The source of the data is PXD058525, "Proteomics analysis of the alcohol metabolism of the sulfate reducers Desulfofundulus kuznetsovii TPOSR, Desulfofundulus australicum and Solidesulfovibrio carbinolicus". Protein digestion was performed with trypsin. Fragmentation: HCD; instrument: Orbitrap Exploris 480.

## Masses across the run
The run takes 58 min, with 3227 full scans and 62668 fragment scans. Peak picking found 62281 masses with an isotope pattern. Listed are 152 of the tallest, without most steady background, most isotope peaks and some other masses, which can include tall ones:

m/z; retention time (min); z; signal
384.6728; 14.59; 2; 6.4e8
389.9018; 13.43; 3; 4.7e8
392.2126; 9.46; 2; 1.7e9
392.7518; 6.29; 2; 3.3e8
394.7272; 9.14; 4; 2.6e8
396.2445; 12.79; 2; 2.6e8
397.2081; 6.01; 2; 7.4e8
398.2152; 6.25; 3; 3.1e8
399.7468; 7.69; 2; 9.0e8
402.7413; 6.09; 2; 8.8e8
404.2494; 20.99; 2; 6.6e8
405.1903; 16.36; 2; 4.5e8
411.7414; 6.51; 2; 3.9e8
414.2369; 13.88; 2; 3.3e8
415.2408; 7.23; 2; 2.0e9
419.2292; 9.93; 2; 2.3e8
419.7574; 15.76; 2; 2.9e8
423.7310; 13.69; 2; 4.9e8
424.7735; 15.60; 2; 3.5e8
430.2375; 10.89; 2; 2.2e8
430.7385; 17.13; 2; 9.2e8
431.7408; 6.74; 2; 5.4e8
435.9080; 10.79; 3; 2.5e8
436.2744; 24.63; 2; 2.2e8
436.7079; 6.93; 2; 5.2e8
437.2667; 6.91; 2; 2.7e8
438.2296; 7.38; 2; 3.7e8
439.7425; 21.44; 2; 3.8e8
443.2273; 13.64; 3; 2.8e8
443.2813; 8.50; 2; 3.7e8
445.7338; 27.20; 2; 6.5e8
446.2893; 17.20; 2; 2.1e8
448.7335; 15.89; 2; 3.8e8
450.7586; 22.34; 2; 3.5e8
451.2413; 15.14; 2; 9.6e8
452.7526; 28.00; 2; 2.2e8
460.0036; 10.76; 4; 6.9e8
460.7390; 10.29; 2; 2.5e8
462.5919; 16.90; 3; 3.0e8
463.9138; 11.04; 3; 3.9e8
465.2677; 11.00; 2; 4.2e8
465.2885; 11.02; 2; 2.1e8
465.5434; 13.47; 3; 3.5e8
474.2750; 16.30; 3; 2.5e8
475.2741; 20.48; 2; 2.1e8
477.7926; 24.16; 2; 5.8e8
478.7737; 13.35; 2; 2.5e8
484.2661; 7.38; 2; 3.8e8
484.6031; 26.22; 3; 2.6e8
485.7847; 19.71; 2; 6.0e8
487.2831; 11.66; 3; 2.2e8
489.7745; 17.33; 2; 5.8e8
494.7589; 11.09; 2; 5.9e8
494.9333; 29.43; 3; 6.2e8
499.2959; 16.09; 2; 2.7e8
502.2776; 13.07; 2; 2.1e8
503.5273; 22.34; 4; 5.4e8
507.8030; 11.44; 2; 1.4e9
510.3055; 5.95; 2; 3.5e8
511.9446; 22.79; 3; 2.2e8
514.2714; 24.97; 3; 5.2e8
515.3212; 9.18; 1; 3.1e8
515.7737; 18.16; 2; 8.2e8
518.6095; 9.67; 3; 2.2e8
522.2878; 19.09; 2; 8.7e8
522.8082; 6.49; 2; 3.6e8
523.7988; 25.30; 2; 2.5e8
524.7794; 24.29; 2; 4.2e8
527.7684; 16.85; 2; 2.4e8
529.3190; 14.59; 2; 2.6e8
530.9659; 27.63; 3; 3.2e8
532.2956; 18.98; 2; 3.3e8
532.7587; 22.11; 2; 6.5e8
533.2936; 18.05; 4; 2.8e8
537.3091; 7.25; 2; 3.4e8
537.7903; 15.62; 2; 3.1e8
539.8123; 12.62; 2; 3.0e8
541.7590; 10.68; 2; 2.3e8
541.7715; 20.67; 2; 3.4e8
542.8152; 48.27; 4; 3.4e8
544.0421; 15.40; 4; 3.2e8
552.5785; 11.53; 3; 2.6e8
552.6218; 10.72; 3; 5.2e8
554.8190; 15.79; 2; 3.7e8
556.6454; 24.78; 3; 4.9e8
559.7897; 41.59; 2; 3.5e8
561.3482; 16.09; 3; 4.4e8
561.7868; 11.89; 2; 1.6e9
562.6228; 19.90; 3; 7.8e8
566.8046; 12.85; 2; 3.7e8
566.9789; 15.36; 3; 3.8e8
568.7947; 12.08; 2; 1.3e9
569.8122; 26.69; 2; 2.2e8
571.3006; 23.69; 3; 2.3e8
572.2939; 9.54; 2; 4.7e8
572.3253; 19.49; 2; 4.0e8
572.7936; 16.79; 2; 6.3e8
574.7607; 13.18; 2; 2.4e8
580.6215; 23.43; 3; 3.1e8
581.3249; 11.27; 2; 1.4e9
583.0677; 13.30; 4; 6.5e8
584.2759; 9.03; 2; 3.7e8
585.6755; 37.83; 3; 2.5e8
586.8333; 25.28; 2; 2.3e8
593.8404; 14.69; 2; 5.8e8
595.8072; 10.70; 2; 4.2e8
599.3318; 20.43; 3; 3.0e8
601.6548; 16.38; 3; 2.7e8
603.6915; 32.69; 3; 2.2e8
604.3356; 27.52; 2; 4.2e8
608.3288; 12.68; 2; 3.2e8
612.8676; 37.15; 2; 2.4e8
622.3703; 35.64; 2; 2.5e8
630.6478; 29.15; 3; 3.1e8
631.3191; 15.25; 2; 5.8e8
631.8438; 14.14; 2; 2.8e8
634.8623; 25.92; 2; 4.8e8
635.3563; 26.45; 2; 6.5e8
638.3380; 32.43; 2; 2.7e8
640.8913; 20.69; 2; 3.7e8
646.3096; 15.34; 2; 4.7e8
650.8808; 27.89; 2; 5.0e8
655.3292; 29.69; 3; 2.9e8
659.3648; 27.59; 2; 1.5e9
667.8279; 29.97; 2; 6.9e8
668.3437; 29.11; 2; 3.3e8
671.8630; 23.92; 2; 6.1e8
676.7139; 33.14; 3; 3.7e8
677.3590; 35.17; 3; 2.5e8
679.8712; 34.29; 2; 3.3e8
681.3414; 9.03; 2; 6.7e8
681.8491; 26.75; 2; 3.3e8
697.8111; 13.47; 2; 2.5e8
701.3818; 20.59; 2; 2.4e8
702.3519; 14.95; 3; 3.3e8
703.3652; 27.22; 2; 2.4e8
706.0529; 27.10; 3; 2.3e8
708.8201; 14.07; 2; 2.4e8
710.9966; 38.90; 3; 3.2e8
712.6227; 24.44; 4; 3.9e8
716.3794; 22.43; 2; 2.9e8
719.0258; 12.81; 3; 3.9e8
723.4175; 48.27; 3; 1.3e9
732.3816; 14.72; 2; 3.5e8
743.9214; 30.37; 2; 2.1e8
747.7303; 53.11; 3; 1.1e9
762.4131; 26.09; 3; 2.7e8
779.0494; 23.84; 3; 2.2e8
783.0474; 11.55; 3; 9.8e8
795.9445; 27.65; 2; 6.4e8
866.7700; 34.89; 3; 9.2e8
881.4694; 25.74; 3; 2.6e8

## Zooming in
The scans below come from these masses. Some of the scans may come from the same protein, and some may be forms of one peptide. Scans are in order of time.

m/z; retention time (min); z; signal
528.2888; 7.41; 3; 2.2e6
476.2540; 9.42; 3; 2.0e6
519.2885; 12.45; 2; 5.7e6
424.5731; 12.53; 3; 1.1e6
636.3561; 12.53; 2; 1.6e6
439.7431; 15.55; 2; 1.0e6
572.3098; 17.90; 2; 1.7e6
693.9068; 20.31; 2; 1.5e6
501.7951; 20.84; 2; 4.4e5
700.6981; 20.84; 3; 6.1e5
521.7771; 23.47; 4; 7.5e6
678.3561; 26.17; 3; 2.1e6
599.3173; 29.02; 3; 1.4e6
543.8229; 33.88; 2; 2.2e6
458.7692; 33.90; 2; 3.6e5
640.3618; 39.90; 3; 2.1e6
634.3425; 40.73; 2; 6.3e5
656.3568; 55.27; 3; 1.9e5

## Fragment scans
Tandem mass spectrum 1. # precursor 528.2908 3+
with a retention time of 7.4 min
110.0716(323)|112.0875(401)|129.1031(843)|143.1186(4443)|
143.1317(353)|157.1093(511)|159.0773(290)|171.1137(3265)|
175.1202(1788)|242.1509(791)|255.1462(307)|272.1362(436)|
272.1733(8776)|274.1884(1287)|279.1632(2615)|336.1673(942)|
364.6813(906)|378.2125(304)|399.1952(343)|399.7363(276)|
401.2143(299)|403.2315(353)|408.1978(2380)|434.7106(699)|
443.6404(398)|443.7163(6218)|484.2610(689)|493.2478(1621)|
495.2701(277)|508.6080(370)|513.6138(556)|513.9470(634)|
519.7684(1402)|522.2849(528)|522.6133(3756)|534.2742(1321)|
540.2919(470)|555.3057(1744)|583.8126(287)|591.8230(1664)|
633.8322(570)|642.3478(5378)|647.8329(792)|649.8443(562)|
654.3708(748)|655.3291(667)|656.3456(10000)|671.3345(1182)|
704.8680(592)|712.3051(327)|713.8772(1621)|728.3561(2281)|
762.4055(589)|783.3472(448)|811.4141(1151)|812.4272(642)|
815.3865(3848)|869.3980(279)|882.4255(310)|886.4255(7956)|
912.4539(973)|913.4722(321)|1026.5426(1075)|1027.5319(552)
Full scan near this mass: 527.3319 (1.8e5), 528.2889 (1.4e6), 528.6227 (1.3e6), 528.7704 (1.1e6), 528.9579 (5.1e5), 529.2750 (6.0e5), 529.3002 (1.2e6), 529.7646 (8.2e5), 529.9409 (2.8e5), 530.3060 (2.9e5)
Assignment: RQGAAAVTGVDREPR - confident
Explained peaks:
112.0875 imm. R-NH3
157.1093 y1-H2O
159.0773 int. TG
175.1202 y1
255.1462 y2-NH3
272.1362 int. DR
272.1733 y2
279.1632 y4^2
378.2125 b8^2
401.2143 y3
484.2610 b5
522.2849 p-H2O^3
522.6133 p-NH3^3
540.2919 y4-NH3
555.3057 b6
591.8230 b12^2
647.8329 b13-NH3^2
649.8443 y13^2
654.3708 b7
656.3456 b13^2
704.8680 b14^2
713.8772 y14^2
811.4141 y7-NH3
812.4272 b9
912.4539 y8-NH3
1026.5426 b11
Probable co-eluting peptide: AVASGHMEVR [z=2] - b2 171.1137, b3 242.1509, y2 274.1884, y3 403.2315, y4 534.2742, y5 671.3345, y6 728.3561, b8 783.3472, y7 815.3865, y8 886.4255

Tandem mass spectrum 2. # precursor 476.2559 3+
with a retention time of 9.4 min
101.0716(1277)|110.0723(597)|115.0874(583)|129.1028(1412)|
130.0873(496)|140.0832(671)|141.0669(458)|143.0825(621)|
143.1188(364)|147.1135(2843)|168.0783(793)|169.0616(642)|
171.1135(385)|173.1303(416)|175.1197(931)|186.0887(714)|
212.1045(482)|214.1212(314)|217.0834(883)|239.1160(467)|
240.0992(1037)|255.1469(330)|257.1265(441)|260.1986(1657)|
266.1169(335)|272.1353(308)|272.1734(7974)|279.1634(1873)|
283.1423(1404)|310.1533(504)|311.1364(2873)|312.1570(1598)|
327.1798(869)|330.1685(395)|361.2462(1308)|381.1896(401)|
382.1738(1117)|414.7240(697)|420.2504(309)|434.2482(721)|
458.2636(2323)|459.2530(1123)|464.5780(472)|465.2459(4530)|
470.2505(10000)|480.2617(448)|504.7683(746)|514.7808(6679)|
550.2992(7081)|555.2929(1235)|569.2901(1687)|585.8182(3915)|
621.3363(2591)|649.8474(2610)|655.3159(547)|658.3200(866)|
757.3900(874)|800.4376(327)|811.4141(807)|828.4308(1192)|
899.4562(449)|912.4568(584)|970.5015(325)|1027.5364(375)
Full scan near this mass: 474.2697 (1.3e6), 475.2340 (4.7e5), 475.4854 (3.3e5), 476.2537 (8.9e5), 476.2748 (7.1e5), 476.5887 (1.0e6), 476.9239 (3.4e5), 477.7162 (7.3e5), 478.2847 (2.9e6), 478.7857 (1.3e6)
Against scan 1, this peptide measures about 156.10 Da lighter. Recurring here: scan 1's y1, y2, y4^2 and y13^2.
Assignment: QGAAAVTGVDREPR - confident
Explained peaks:
101.0716 a1
115.0874 int. AA-CO
143.0825 int. AA
143.1188 int. AV-CO
168.0783 b2-H2O
169.0616 b2-NH3
171.1135 int. AV
175.1197 y1
186.0887 b2
214.1212 int. AAA
239.1160 b3-H2O
240.0992 b3-NH3
255.1469 y2-NH3
257.1265 b3
272.1353 int. DR
272.1734 y2
279.1634 y4^2
310.1533 b4-H2O
311.1364 b4-NH3
381.1896 b5-H2O
382.1738 b5-NH3
414.7240 y7^2
465.2459 y8^2
470.2505 p-H2O^3
480.2617 b6-H2O
504.7683 b11-H2O^2
514.7808 y9^2
550.2992 y10^2
569.2901 b12-H2O^2
585.8182 y11^2
621.3363 y12^2
649.8474 y13^2
655.3159 y5-NH3
811.4141 y7-NH3
828.4308 y7
912.4568 y8-NH3

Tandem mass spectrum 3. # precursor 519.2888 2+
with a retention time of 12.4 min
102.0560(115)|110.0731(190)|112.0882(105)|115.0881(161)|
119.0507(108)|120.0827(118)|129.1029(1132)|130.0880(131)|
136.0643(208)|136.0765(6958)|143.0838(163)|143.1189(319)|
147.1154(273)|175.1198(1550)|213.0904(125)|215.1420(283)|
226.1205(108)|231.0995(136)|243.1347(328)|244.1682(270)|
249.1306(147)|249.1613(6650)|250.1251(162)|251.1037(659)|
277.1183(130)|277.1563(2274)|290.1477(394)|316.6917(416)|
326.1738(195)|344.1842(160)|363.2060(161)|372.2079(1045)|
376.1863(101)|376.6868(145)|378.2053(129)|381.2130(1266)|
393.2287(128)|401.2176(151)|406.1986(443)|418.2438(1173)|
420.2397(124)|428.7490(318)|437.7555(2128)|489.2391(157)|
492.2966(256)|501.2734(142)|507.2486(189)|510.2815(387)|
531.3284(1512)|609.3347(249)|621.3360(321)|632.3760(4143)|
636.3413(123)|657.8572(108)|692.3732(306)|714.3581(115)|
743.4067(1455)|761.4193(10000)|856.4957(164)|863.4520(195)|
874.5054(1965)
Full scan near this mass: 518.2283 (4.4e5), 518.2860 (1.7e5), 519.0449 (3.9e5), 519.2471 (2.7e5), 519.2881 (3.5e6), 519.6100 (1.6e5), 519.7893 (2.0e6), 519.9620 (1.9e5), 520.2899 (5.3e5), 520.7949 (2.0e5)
Assignment: YLETLKDR - confident
Explained peaks:
102.0560 imm. E
112.0882 imm. R-NH3
136.0765 imm. Y
175.1198 y1
213.0904 int. ET-H2O
215.1420 int. TL
231.0995 int. ET
243.1347 int. LE
249.1613 a2
277.1563 b2
290.1477 y2
316.6917 y5^2
326.1738 int. LET-H2O
344.1842 int. LET
372.2079 y6-H2O^2
378.2053 a3
381.2130 y6^2
401.2176 y3-NH3
406.1986 b3
418.2438 y3
428.7490 y7-H2O^2
437.7555 y7^2
489.2391 b4-H2O
507.2486 b4
510.2815 p-H2O^2
531.3284 y4
632.3760 y5
743.4067 y6-H2O
761.4193 y6
856.4957 y7-H2O
863.4520 b7
874.5054 y7

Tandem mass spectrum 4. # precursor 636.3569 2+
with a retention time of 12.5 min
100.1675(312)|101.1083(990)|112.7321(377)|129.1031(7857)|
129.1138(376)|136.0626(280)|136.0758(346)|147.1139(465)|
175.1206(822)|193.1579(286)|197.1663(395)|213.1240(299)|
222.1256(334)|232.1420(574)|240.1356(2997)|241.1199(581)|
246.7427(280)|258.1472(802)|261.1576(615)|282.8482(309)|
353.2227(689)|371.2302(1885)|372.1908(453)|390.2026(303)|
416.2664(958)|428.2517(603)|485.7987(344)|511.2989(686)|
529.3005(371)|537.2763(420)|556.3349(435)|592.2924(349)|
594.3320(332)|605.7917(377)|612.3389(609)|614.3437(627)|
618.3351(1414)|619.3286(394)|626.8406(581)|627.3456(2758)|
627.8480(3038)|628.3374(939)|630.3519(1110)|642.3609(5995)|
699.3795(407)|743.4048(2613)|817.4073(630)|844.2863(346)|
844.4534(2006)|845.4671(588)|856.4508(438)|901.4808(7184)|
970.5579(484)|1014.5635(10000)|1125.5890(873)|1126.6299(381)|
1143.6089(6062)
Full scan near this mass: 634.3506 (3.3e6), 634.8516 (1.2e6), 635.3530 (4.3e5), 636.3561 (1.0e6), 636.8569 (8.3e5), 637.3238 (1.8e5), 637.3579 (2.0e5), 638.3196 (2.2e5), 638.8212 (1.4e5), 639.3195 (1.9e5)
Assignment: KELGTTPEALGR - confident
Explained peaks:
101.1083 a1
129.1138 imm. R
175.1206 y1
232.1420 y2
240.1356 b2-H2O
241.1199 b2-NH3
258.1472 b2
353.2227 b3-H2O
371.2302 b3
416.2664 y4
428.2517 b4
511.2989 b5-H2O
529.3005 b5
612.3389 b6-H2O
627.3456 p-H2O^2
627.8480 p-NH3^2
630.3519 b6
642.3609 y6
743.4048 y7
844.4534 y8
856.4508 b8
901.4808 y9
1014.5635 y10
1125.5890 y11-H2O
1143.6089 y11

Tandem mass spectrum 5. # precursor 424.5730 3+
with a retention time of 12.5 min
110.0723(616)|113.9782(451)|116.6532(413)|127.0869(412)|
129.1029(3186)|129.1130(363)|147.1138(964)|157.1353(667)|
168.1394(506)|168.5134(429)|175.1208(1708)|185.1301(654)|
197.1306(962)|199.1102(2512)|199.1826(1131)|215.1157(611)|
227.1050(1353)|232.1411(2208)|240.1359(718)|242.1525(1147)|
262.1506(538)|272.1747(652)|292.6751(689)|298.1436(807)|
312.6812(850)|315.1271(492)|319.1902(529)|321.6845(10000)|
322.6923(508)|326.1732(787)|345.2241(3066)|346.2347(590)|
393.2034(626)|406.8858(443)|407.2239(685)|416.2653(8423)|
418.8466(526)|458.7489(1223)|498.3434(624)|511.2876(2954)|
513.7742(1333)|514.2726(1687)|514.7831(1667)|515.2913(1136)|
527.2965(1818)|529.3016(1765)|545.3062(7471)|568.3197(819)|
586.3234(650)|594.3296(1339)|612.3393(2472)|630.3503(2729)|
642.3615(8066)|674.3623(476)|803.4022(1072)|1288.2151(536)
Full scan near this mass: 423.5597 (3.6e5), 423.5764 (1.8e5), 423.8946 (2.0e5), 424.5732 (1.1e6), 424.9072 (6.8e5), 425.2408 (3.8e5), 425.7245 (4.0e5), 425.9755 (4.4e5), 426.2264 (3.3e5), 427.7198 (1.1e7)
The same neutral mass as scan 4, in a different charge state and at about the same time. The peaks in common include scan 4's b5, b6, y1, y2, y4 and y6.
Assignment: KELGTTPEALGR - confident
Explained peaks:
129.1130 imm. R
157.1353 int. AL-CO
175.1208 y1
185.1301 int. AL
199.1102 int. TP
215.1157 y2-NH3
227.1050 int. PE
232.1411 y2
240.1359 b2-H2O
242.1525 int. ALG
298.1436 int. PEA
312.6812 y6-H2O^2
321.6845 y6^2
345.2241 y3
416.2653 y4
511.2876 b5-H2O
527.2965 y5-H2O
529.3016 b5
545.3062 y5
612.3393 b6-H2O
630.3503 b6
642.3615 y6

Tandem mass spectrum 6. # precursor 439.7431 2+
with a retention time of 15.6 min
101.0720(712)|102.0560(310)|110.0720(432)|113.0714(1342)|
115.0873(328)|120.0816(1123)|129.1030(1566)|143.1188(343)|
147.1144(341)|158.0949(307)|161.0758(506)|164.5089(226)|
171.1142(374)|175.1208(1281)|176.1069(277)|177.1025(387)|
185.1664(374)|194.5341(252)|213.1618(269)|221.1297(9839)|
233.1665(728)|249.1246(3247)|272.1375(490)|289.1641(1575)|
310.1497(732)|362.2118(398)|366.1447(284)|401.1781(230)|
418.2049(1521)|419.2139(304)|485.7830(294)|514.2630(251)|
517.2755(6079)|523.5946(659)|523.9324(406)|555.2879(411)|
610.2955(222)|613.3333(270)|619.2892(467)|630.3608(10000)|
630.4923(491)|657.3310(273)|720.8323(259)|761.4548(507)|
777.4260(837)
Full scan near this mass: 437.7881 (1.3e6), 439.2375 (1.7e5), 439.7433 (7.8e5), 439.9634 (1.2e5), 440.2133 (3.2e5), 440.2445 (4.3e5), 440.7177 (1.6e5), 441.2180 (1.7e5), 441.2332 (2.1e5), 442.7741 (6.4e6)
Assignment: TFIVENR - confident
Explained peaks:
102.0560 imm. E
120.0816 imm. F
158.0949 y1-NH3
175.1208 y1
185.1664 int. IV-CO
213.1618 int. IV
221.1297 a2
249.1246 b2
272.1375 y2-NH3
289.1641 y2
362.2118 b3
401.1781 y3-NH3
418.2049 y3
517.2755 y4
613.3333 y5-NH3
630.3608 y5
777.4260 y6

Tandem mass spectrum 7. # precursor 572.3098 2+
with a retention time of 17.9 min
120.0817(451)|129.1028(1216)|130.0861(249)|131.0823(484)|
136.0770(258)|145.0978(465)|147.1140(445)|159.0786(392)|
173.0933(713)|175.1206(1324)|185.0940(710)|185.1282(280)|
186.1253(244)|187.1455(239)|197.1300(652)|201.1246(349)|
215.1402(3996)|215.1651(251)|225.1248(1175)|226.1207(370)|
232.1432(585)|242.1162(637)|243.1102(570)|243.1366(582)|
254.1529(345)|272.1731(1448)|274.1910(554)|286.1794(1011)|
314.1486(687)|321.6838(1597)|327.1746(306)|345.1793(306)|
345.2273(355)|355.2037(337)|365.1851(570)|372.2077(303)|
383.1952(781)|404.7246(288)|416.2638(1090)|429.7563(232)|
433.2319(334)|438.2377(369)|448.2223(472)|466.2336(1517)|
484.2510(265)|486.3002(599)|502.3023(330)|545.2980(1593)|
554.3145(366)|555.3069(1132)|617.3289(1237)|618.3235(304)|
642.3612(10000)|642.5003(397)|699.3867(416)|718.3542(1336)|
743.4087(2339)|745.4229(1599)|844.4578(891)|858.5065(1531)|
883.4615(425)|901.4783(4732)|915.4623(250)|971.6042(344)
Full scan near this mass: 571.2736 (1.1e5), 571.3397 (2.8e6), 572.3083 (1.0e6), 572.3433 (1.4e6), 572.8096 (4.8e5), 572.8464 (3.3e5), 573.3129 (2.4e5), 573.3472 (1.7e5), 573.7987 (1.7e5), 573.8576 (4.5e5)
Compared with scan 5, the neutral mass is about 128.09 Da lighter. Shared peaks include scan 5's y1, y2, y3, y4, y6 and y6^2.
Assignment: ELGTTPEALGR - confident
Explained peaks:
131.0823 int. GT-CO
159.0786 int. GT
175.1206 y1
185.1282 int. AL
215.1402 a2
225.1248 b2-H2O
232.1432 y2
243.1366 b2
321.6838 y6^2
345.2273 y3
372.2077 y7^2
383.1952 b4-H2O
416.2638 y4
642.3612 y6
743.4087 y7
844.4578 y8
883.4615 y9-H2O
901.4783 y9
Probable co-eluting peptide: TAILKDVEVR [z=2] - b2 173.0933, y2 274.1910, b3 286.1794, y4 502.3023, y5 617.3289, y6 745.4229, y7 858.5065

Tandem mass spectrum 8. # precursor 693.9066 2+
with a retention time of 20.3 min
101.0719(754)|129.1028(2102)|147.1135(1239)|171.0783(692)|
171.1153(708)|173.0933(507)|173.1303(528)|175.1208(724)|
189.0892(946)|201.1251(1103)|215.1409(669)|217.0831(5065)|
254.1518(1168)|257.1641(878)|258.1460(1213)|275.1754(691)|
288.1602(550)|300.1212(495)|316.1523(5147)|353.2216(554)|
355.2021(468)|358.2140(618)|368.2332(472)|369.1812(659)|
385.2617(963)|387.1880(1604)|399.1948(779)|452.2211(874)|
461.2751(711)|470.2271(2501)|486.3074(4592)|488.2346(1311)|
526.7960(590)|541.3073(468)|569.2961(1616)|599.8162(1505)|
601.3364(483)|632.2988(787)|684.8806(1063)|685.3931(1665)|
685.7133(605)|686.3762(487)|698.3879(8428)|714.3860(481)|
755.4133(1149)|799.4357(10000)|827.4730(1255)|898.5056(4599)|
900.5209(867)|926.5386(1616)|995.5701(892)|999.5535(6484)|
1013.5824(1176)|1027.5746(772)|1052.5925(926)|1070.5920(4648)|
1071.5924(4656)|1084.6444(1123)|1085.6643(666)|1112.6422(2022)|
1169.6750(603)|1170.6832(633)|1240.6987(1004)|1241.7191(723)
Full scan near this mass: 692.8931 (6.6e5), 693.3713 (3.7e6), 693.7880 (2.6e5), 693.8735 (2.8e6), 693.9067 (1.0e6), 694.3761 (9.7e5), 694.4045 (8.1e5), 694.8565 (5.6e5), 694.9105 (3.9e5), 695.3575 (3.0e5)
Assignment: LSDRELIVSVQK - confident
Explained peaks:
101.0719 imm. Q
129.1028 y1-H2O
147.1135 y1
173.1303 a2
201.1251 b2
257.1641 y2-H2O
258.1460 y2-NH3
275.1754 y2
288.1602 a3
316.1523 b3
461.2751 y4
685.3931 p-NH3^2
714.3860 b6
827.4730 b7
926.5386 b8
995.5701 b9-H2O
1013.5824 b9
1084.6444 a10
1112.6422 b10
1169.6750 y10-NH3
1170.6832 y10-NH3 isotope
1240.6987 b11
Probable co-eluting peptide: TDVATVTPDTPLR [z=2] - y1 175.1208, b2 217.0831, y3 385.2617, b4 387.1880, y4 486.3074, y5 601.3364, y6 698.3879, y7 799.4357, y8 898.5056, y9 999.5535, y10 1070.5920

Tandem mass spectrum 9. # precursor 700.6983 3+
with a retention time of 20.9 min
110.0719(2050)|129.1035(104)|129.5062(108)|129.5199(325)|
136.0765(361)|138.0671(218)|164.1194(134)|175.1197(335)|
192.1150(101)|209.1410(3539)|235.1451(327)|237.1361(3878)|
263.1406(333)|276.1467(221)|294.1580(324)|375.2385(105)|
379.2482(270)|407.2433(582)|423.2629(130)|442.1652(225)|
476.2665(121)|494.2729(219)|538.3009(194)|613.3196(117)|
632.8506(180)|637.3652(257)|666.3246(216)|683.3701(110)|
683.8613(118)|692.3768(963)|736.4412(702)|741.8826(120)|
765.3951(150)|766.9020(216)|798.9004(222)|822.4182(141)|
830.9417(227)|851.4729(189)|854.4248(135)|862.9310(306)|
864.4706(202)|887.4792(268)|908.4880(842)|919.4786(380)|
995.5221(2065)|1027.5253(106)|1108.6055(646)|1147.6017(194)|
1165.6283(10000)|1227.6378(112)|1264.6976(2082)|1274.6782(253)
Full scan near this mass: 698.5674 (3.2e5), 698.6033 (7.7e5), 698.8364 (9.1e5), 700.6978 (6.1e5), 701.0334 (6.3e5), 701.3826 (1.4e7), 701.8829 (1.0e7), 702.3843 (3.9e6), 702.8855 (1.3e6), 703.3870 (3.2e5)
Assignment: VYLQNSDLHNRPDLLM(ox)R - fairly confident
Explained peaks:
110.0719 imm. H
136.0765 imm. Y
175.1197 y1
235.1451 a2
263.1406 b2
613.3196 y15^3
741.8826 y12^2
766.9020 y13-CH4SO^2
798.9004 y13^2
854.4248 y14-NH3^2
862.9310 y14^2
887.4792 y15-CH4SO^2
919.4786 y15^2
Probable co-eluting peptide: HVGLSGDVVYTVR [z=2] - b2 237.1361, b3 294.1580, y3 375.2385, b4 407.2433, b5 494.2729, y4 538.3009, b7 666.3246, y6 736.4412, b8 765.3951, y8 908.4880, y9 995.5221, b10 1027.5253, y10 1108.6055, y11 1165.6283, b12 1227.6378, y12 1264.6976

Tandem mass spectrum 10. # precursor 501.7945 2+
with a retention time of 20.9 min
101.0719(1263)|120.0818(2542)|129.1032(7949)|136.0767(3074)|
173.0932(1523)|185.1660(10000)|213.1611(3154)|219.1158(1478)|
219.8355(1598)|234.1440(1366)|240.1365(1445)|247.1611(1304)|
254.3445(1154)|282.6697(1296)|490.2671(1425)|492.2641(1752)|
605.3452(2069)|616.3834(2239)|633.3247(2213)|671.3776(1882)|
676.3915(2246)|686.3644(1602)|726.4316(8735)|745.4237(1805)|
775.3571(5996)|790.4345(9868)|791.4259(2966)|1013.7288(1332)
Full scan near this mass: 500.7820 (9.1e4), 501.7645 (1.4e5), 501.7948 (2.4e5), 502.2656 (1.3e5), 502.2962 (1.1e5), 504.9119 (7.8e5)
Assignment: LVNALM(ox)VRA - fairly confident
Explained peaks:
185.1660 a2
213.1611 b2
492.2641 y4
605.3452 y5
676.3915 y6
726.4316 y7-CH4SO
790.4345 y7

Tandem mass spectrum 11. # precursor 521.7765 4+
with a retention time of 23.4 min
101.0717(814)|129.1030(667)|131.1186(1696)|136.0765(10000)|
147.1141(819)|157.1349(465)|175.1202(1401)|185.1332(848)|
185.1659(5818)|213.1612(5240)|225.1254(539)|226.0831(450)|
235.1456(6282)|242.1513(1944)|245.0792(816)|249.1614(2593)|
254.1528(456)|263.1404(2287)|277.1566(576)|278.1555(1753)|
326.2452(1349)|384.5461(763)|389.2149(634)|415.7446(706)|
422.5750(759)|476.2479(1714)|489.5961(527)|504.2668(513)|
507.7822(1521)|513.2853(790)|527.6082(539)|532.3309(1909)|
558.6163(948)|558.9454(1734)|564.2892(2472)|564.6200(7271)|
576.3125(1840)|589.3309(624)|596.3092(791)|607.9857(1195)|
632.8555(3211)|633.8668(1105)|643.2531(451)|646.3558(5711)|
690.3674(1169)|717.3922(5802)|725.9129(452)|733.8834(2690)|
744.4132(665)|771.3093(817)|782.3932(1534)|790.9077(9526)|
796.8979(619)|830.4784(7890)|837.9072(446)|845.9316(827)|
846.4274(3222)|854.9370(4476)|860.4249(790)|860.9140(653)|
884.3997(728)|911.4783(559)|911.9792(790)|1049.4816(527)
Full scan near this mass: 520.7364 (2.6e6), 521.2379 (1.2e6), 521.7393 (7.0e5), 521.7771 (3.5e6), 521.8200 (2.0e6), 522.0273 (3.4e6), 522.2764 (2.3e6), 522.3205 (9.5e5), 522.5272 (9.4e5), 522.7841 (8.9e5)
Against scan 9, the neutral mass is about 16.00 Da lighter. The peaks in common include that scan's b2 and y1. Shifted by that mass, divided by the ion's charge: that scan's y12^2 to 733.8834, y13^2 to 790.9077, y14^2 to 854.9370, y15^2 to 911.4783, y15^3 to 607.9857.
Assignment: VYLQNSDLHNRPDLLMR - confident
Explained peaks:
101.0717 imm. Q
136.0765 imm. Y
175.1202 y1
235.1456 a2
242.1513 int. LQ
249.1614 int. YL-CO
263.1404 b2
277.1566 int. YL
384.5461 y9^3
489.5961 y12^3
507.7822 y8^2
527.6082 y13^3
532.3309 y4
576.3125 y9^2
607.9857 y15^3
632.8555 y10^2
690.3674 y11^2
733.8834 y12^2
744.4132 y6
782.3932 y13-NH3^2
790.9077 y13^2
845.9316 y14-H2O^2
846.4274 y14-NH3^2
854.9370 y14^2
911.4783 y15^2
911.9792 y15^2 isotope
Probable co-eluting peptide: LVLAGLSGGAGK [z=2] - y1 147.1141, b2 213.1612, b3 326.2452, y5 389.2149, y6 476.2479, y7 589.3309, y8 646.3558, y9 717.3922, y10 830.4784

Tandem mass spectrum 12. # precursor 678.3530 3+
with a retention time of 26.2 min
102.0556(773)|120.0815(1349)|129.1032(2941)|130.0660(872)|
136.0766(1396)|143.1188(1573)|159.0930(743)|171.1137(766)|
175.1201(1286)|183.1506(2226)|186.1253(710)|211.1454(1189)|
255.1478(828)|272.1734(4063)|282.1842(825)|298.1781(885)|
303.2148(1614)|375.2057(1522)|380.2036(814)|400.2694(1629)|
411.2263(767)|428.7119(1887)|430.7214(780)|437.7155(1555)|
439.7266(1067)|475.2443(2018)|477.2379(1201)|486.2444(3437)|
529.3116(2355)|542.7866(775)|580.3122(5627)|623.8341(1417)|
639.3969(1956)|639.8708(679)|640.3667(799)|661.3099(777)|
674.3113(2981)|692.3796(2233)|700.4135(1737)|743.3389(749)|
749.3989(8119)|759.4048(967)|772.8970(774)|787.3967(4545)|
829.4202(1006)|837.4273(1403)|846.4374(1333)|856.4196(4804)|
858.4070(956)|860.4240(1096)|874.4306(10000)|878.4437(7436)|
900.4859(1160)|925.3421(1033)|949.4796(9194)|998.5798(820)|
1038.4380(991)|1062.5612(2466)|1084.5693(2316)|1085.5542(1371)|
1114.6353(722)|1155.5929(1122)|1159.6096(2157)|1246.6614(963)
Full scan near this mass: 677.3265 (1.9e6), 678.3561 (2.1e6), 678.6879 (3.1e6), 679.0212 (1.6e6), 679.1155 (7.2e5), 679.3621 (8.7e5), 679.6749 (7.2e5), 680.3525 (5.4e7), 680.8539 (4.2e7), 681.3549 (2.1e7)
Assignment: WRMEAISPLAEGYEKPR - confident
Explained peaks:
102.0556 imm. E
136.0766 imm. Y
159.0930 imm. W
175.1201 y1
183.1506 int. PL-CO
211.1454 int. PL
255.1478 y2-NH3
272.1734 y2
282.1842 int. PLA
298.1781 int. ISP
375.2057 y6^2
400.2694 y3
411.2263 int. PLAE
428.7119 b7-H2O^2
430.7214 y7-H2O^2
437.7155 b7^2
439.7266 y7^2
475.2443 y8^2
477.2379 b8-H2O^2
486.2444 b8^2
529.3116 y4
542.7866 b9^2
580.3122 y10^2
623.8341 y11^2
674.3113 b5
692.3796 y5
749.3989 y6
759.4048 a6
787.3967 b6
837.4273 y15-NH3^2
846.4374 a7
856.4196 b7-H2O
860.4240 y7-H2O
874.4306 b7
878.4437 y7
949.4796 y8
1062.5612 y9
1084.5693 b9
1155.5929 b10
1159.6096 y10
1246.6614 y11

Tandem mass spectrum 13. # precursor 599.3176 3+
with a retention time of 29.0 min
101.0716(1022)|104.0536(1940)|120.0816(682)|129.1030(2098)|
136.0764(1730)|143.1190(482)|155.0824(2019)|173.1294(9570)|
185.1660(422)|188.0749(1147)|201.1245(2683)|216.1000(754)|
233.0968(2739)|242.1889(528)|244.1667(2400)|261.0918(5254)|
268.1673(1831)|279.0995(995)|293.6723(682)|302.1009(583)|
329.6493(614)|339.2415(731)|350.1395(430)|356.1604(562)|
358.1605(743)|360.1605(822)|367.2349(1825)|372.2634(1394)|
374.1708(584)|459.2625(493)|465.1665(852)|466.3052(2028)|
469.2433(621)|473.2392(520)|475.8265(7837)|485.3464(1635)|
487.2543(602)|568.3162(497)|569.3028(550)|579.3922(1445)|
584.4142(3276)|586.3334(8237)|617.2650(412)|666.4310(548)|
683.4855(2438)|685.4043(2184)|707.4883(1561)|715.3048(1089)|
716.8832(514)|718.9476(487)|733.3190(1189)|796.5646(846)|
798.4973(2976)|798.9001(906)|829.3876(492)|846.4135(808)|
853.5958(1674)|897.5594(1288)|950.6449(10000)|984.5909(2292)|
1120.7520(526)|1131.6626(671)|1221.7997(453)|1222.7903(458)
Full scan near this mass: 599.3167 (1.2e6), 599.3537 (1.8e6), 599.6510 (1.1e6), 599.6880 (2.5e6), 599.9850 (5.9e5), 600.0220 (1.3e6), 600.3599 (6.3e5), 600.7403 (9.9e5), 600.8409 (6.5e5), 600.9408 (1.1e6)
Assignment: TVYDADFSVLVPGKER - confident
Explained peaks:
120.0816 imm. F
136.0764 imm. Y
173.1294 a2
201.1245 b2
293.6723 y5^2
302.1009 int. DAD
350.1395 int. YDA
367.2349 int. LVPG
465.1665 int. YDAD
568.3162 y5-H2O
569.3028 y5-NH3
586.3334 y5
685.4043 y6
716.8832 y13^2
798.4973 y7
897.5594 y8
984.5909 y9
1131.6626 y10
Probable co-eluting peptide: MEVSQTGIPGLVVIKPK [z=3] - y2 244.1667, b2 261.0918, b3 360.1605, y3 372.2634, y4 485.3464, y5 584.4142, y6 683.4855, b8 846.4135, y8 853.5958, y9 950.6449, y11 1120.7520, y12 1221.7997

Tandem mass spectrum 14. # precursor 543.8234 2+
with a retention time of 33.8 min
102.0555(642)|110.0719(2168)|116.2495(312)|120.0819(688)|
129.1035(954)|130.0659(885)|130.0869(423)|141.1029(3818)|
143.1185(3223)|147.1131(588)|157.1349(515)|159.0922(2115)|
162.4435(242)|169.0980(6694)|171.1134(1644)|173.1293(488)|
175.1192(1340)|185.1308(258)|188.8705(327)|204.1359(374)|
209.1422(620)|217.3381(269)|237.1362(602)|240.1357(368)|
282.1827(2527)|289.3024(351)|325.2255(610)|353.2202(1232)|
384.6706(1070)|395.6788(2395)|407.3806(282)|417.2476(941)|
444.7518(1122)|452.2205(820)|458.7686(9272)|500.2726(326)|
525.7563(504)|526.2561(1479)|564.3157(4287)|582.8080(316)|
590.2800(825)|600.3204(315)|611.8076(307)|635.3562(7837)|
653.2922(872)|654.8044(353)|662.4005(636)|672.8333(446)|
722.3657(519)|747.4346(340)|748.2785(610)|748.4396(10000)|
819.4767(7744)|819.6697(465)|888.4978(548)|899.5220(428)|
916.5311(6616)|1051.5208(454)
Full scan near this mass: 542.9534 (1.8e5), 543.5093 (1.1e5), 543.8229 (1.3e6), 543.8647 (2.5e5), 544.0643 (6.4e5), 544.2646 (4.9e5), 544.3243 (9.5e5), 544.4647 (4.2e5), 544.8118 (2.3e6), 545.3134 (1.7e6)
Assignment: VAPALAFLER - confident
Explained peaks:
102.0555 imm. E
120.0819 imm. F
141.1029 int. AP-CO
143.1185 a2
157.1349 int. AL-CO
169.0980 int. AP
171.1134 b2
175.1192 y1
185.1308 int. AL
240.1357 int. APA
282.1827 int. PAL
353.2202 int. APAL
417.2476 y3
458.7686 y8^2
564.3157 y4
635.3562 y5
748.4396 y6
819.4767 y7
916.5311 y8

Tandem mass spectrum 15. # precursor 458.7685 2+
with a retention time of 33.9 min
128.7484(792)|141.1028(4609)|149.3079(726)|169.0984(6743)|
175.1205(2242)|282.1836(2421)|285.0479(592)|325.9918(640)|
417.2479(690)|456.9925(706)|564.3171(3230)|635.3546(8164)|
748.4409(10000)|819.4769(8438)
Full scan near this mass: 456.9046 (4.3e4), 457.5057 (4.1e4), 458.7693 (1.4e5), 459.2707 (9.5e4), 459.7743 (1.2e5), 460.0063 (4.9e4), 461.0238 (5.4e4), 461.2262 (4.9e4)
Against scan 14, the neutral mass is about 170.11 Da lighter. The two peak together, so the shorter may have broken off the longer in the ion source. Shared peaks include scan 14's y1, y3, y4, y5, y6 and y7.
Assignment: PALAFLER - confident
Explained peaks:
141.1028 a2
169.0984 b2
175.1205 y1
282.1836 b3
417.2479 y3
564.3171 y4
635.3546 y5
748.4409 y6
819.4769 y7

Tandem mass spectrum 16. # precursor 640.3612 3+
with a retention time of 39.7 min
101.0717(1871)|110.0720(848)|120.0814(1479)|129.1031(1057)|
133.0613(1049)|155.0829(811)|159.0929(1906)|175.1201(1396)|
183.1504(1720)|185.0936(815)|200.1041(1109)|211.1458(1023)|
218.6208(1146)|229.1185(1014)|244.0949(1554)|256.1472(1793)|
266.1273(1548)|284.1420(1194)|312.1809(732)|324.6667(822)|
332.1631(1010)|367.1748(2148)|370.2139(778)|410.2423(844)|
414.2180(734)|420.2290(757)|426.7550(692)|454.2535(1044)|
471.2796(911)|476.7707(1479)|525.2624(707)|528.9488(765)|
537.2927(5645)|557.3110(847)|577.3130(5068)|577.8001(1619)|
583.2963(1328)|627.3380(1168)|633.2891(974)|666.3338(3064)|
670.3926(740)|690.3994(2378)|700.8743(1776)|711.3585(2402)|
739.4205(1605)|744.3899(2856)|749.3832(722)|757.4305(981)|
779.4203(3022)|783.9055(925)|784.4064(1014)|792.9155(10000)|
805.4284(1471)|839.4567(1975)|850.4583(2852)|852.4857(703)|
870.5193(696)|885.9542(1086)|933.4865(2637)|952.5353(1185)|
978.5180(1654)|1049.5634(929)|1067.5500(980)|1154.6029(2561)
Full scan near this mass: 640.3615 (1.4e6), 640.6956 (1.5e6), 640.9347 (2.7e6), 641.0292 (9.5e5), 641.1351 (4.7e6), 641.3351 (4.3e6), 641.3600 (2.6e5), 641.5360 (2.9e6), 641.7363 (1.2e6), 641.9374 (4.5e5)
Assignment: PLAQFLSLAQAIEPQHR - confident
Explained peaks:
101.0717 imm. Q
110.0720 imm. H
120.0814 imm. F
175.1201 y1
183.1504 a2
211.1458 b2
312.1809 y2
324.6667 y5-H2O^2
410.2423 b4
537.2927 y4
557.3110 b5
666.3338 y5
670.3926 b6
739.4205 b7-H2O
757.4305 b7
779.4203 y6
850.4583 y7
870.5193 b8
978.5180 y8
1049.5634 y9
Probable co-eluting peptide: HQTPLLDQLETGPWPSFVSDIKQEAAHR [z=5] - b2 266.1273, b3 367.1748, y4 454.2535, b5 577.3130, y5 583.2963, b6 690.3994, y6 711.3585, b7 805.4284, y7 839.4567, b8 933.4865, y8 952.5353, y10 1154.6029

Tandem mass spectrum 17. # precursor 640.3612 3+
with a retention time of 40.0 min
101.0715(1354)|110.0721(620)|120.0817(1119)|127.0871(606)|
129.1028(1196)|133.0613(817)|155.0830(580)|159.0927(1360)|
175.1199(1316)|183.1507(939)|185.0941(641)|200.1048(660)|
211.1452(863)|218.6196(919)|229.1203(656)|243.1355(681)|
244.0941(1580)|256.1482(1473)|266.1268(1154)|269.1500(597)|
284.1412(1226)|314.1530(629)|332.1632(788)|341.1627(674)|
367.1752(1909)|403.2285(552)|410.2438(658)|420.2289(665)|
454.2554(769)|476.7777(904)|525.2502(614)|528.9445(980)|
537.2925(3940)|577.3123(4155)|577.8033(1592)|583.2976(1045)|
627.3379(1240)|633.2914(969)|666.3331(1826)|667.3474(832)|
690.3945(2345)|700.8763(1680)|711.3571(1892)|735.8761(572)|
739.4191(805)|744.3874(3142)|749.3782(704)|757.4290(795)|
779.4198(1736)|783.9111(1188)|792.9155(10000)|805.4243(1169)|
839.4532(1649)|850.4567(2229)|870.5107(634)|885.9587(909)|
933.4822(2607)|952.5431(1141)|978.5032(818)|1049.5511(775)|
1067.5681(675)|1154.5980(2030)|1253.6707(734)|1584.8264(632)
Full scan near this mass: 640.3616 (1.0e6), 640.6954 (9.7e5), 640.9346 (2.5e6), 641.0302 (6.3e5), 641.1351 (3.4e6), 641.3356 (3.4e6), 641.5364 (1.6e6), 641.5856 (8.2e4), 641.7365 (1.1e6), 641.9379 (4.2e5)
The same precursor as scan 16 and at about the same time. Recurring here: that scan's b7, b8, y1, y4, y5, y6, y7 and y9.
Assignment: PLAQFLSLAQAIEPQHR - confident
Explained peaks:
101.0715 imm. Q
110.0721 imm. H
120.0817 imm. F
175.1199 y1
183.1507 a2
211.1452 b2
269.1500 y4^2
410.2438 b4
537.2925 y4
666.3331 y5
739.4191 b7-H2O
757.4290 b7
779.4198 y6
850.4567 y7
870.5107 b8
1049.5511 y9
Probable co-eluting peptide: HQTPLLDQLETGPWPSFVSDIKQEAAHR [z=5] - b2 266.1268, b3 367.1752, y4 454.2554, b5 577.3123, y5 583.2976, b6 690.3945, y6 711.3571, b7 805.4243, y7 839.4532, b8 933.4822, y8 952.5431, y9 1067.5681, y10 1154.5980, y11 1253.6707, y14 1584.8264

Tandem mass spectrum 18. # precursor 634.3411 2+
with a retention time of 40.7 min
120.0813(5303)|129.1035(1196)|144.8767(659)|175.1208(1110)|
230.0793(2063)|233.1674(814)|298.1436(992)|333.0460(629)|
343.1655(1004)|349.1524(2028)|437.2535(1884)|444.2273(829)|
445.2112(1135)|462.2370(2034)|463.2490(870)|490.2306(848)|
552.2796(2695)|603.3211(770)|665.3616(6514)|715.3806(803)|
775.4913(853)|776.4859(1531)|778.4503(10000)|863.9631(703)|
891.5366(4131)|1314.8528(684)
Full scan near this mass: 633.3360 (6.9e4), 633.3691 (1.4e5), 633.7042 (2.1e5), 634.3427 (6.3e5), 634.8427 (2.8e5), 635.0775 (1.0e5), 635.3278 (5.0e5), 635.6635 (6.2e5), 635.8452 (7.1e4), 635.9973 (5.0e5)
Assignment: GGDFLLLDYVR - confident
Explained peaks:
120.0813 imm. F
175.1208 y1
230.0793 b3
437.2535 y3
462.2370 a5
490.2306 b5
552.2796 y4
603.3211 b6
665.3616 y5
778.4503 y6
891.5366 y7

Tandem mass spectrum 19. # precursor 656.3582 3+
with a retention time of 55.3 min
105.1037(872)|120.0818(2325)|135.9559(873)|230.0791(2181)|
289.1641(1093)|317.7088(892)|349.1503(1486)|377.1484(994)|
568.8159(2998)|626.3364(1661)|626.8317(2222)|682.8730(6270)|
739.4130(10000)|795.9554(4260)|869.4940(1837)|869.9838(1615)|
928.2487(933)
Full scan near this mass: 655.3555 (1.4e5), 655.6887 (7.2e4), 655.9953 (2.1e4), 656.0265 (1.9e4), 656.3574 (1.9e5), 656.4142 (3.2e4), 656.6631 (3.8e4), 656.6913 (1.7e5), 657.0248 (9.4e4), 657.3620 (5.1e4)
Assignment: GGDFLLLDYVRDFLAPR - fairly confident
Explained peaks:
120.0818 imm. F
230.0791 b3
349.1503 a4
377.1484 b4
568.8159 y9^2
626.3364 y10^2
682.8730 y11^2
739.4130 y12^2
795.9554 y13^2
869.4940 y14^2

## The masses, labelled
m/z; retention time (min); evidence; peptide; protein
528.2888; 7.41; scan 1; RQGAAAVTGVDREPR; Methyltransferase domain-containing protein (A0A4V0YQV1)
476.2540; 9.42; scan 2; QGAAAVTGVDREPR; Methyltransferase domain-containing protein (A0A4V0YQV1)
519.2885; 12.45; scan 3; YLETLKDR; phosphoenolpyruvate carboxykinase (ATP) (A0A4P6HLF3)
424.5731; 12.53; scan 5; KELGTTPEALGR; Methyltransferase domain-containing protein (A0A4V0YQV1)
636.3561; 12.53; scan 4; KELGTTPEALGR; Methyltransferase domain-containing protein (A0A4V0YQV1)
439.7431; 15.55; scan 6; TFIVENR; Methyltransferase domain-containing protein (A0A4V0YQV1)
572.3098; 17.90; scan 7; ELGTTPEALGR; Methyltransferase domain-containing protein (A0A4V0YQV1)
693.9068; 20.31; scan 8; LSDRELIVSVQK; Methyltransferase domain-containing protein (A0A4V0YQV1)
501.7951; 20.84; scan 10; LVNALM(ox)VRA; phosphoenolpyruvate carboxykinase (ATP) (A0A4P6HLF3)
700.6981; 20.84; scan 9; VYLQNSDLHNRPDLLM(ox)R; phosphoenolpyruvate carboxykinase (ATP) (A0A4P6HLF3)
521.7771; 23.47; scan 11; VYLQNSDLHNRPDLLMR; phosphoenolpyruvate carboxykinase (ATP) (A0A4P6HLF3)
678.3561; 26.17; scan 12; WRMEAISPLAEGYEKPR; Methyltransferase domain-containing protein (A0A4V0YQV1)
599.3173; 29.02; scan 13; TVYDADFSVLVPGKER; Methyltransferase domain-containing protein (A0A4V0YQV1)
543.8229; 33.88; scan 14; VAPALAFLER; Methyltransferase domain-containing protein (A0A4V0YQV1)
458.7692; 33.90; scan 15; PALAFLER; Methyltransferase domain-containing protein (A0A4V0YQV1)
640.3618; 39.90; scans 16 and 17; PLAQFLSLAQAIEPQHR; Methyltransferase domain-containing protein (A0A4V0YQV1)
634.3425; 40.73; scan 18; GGDFLLLDYVR; Methyltransferase domain-containing protein (A0A4V0YQV1)
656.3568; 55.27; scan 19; GGDFLLLDYVRDFLAPR; Methyltransferase domain-containing protein (A0A4V0YQV1)

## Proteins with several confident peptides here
- Scans 1, 2, 4, 5, 6, 7, 8, 12, 13, 14, 15, 16, 17, 18 and 19: 13 peptides of Methyltransferase domain-containing protein (C3Y92_10230, A0A4V0YQV1, Solidesulfovibrio carbinolicus). These scans cover residues 2-18, 21-36, 71-85, 133-161, 167-178 and 187-220 of its 231 residues.
- Scans 3, 9, 10 and 11: 3 peptides of phosphoenolpyruvate carboxykinase (ATP) (C3Y92_12355, A0A4P6HLF3, Solidesulfovibrio carbinolicus). These scans cover residues 539-546 and 552-577 of its 577 residues.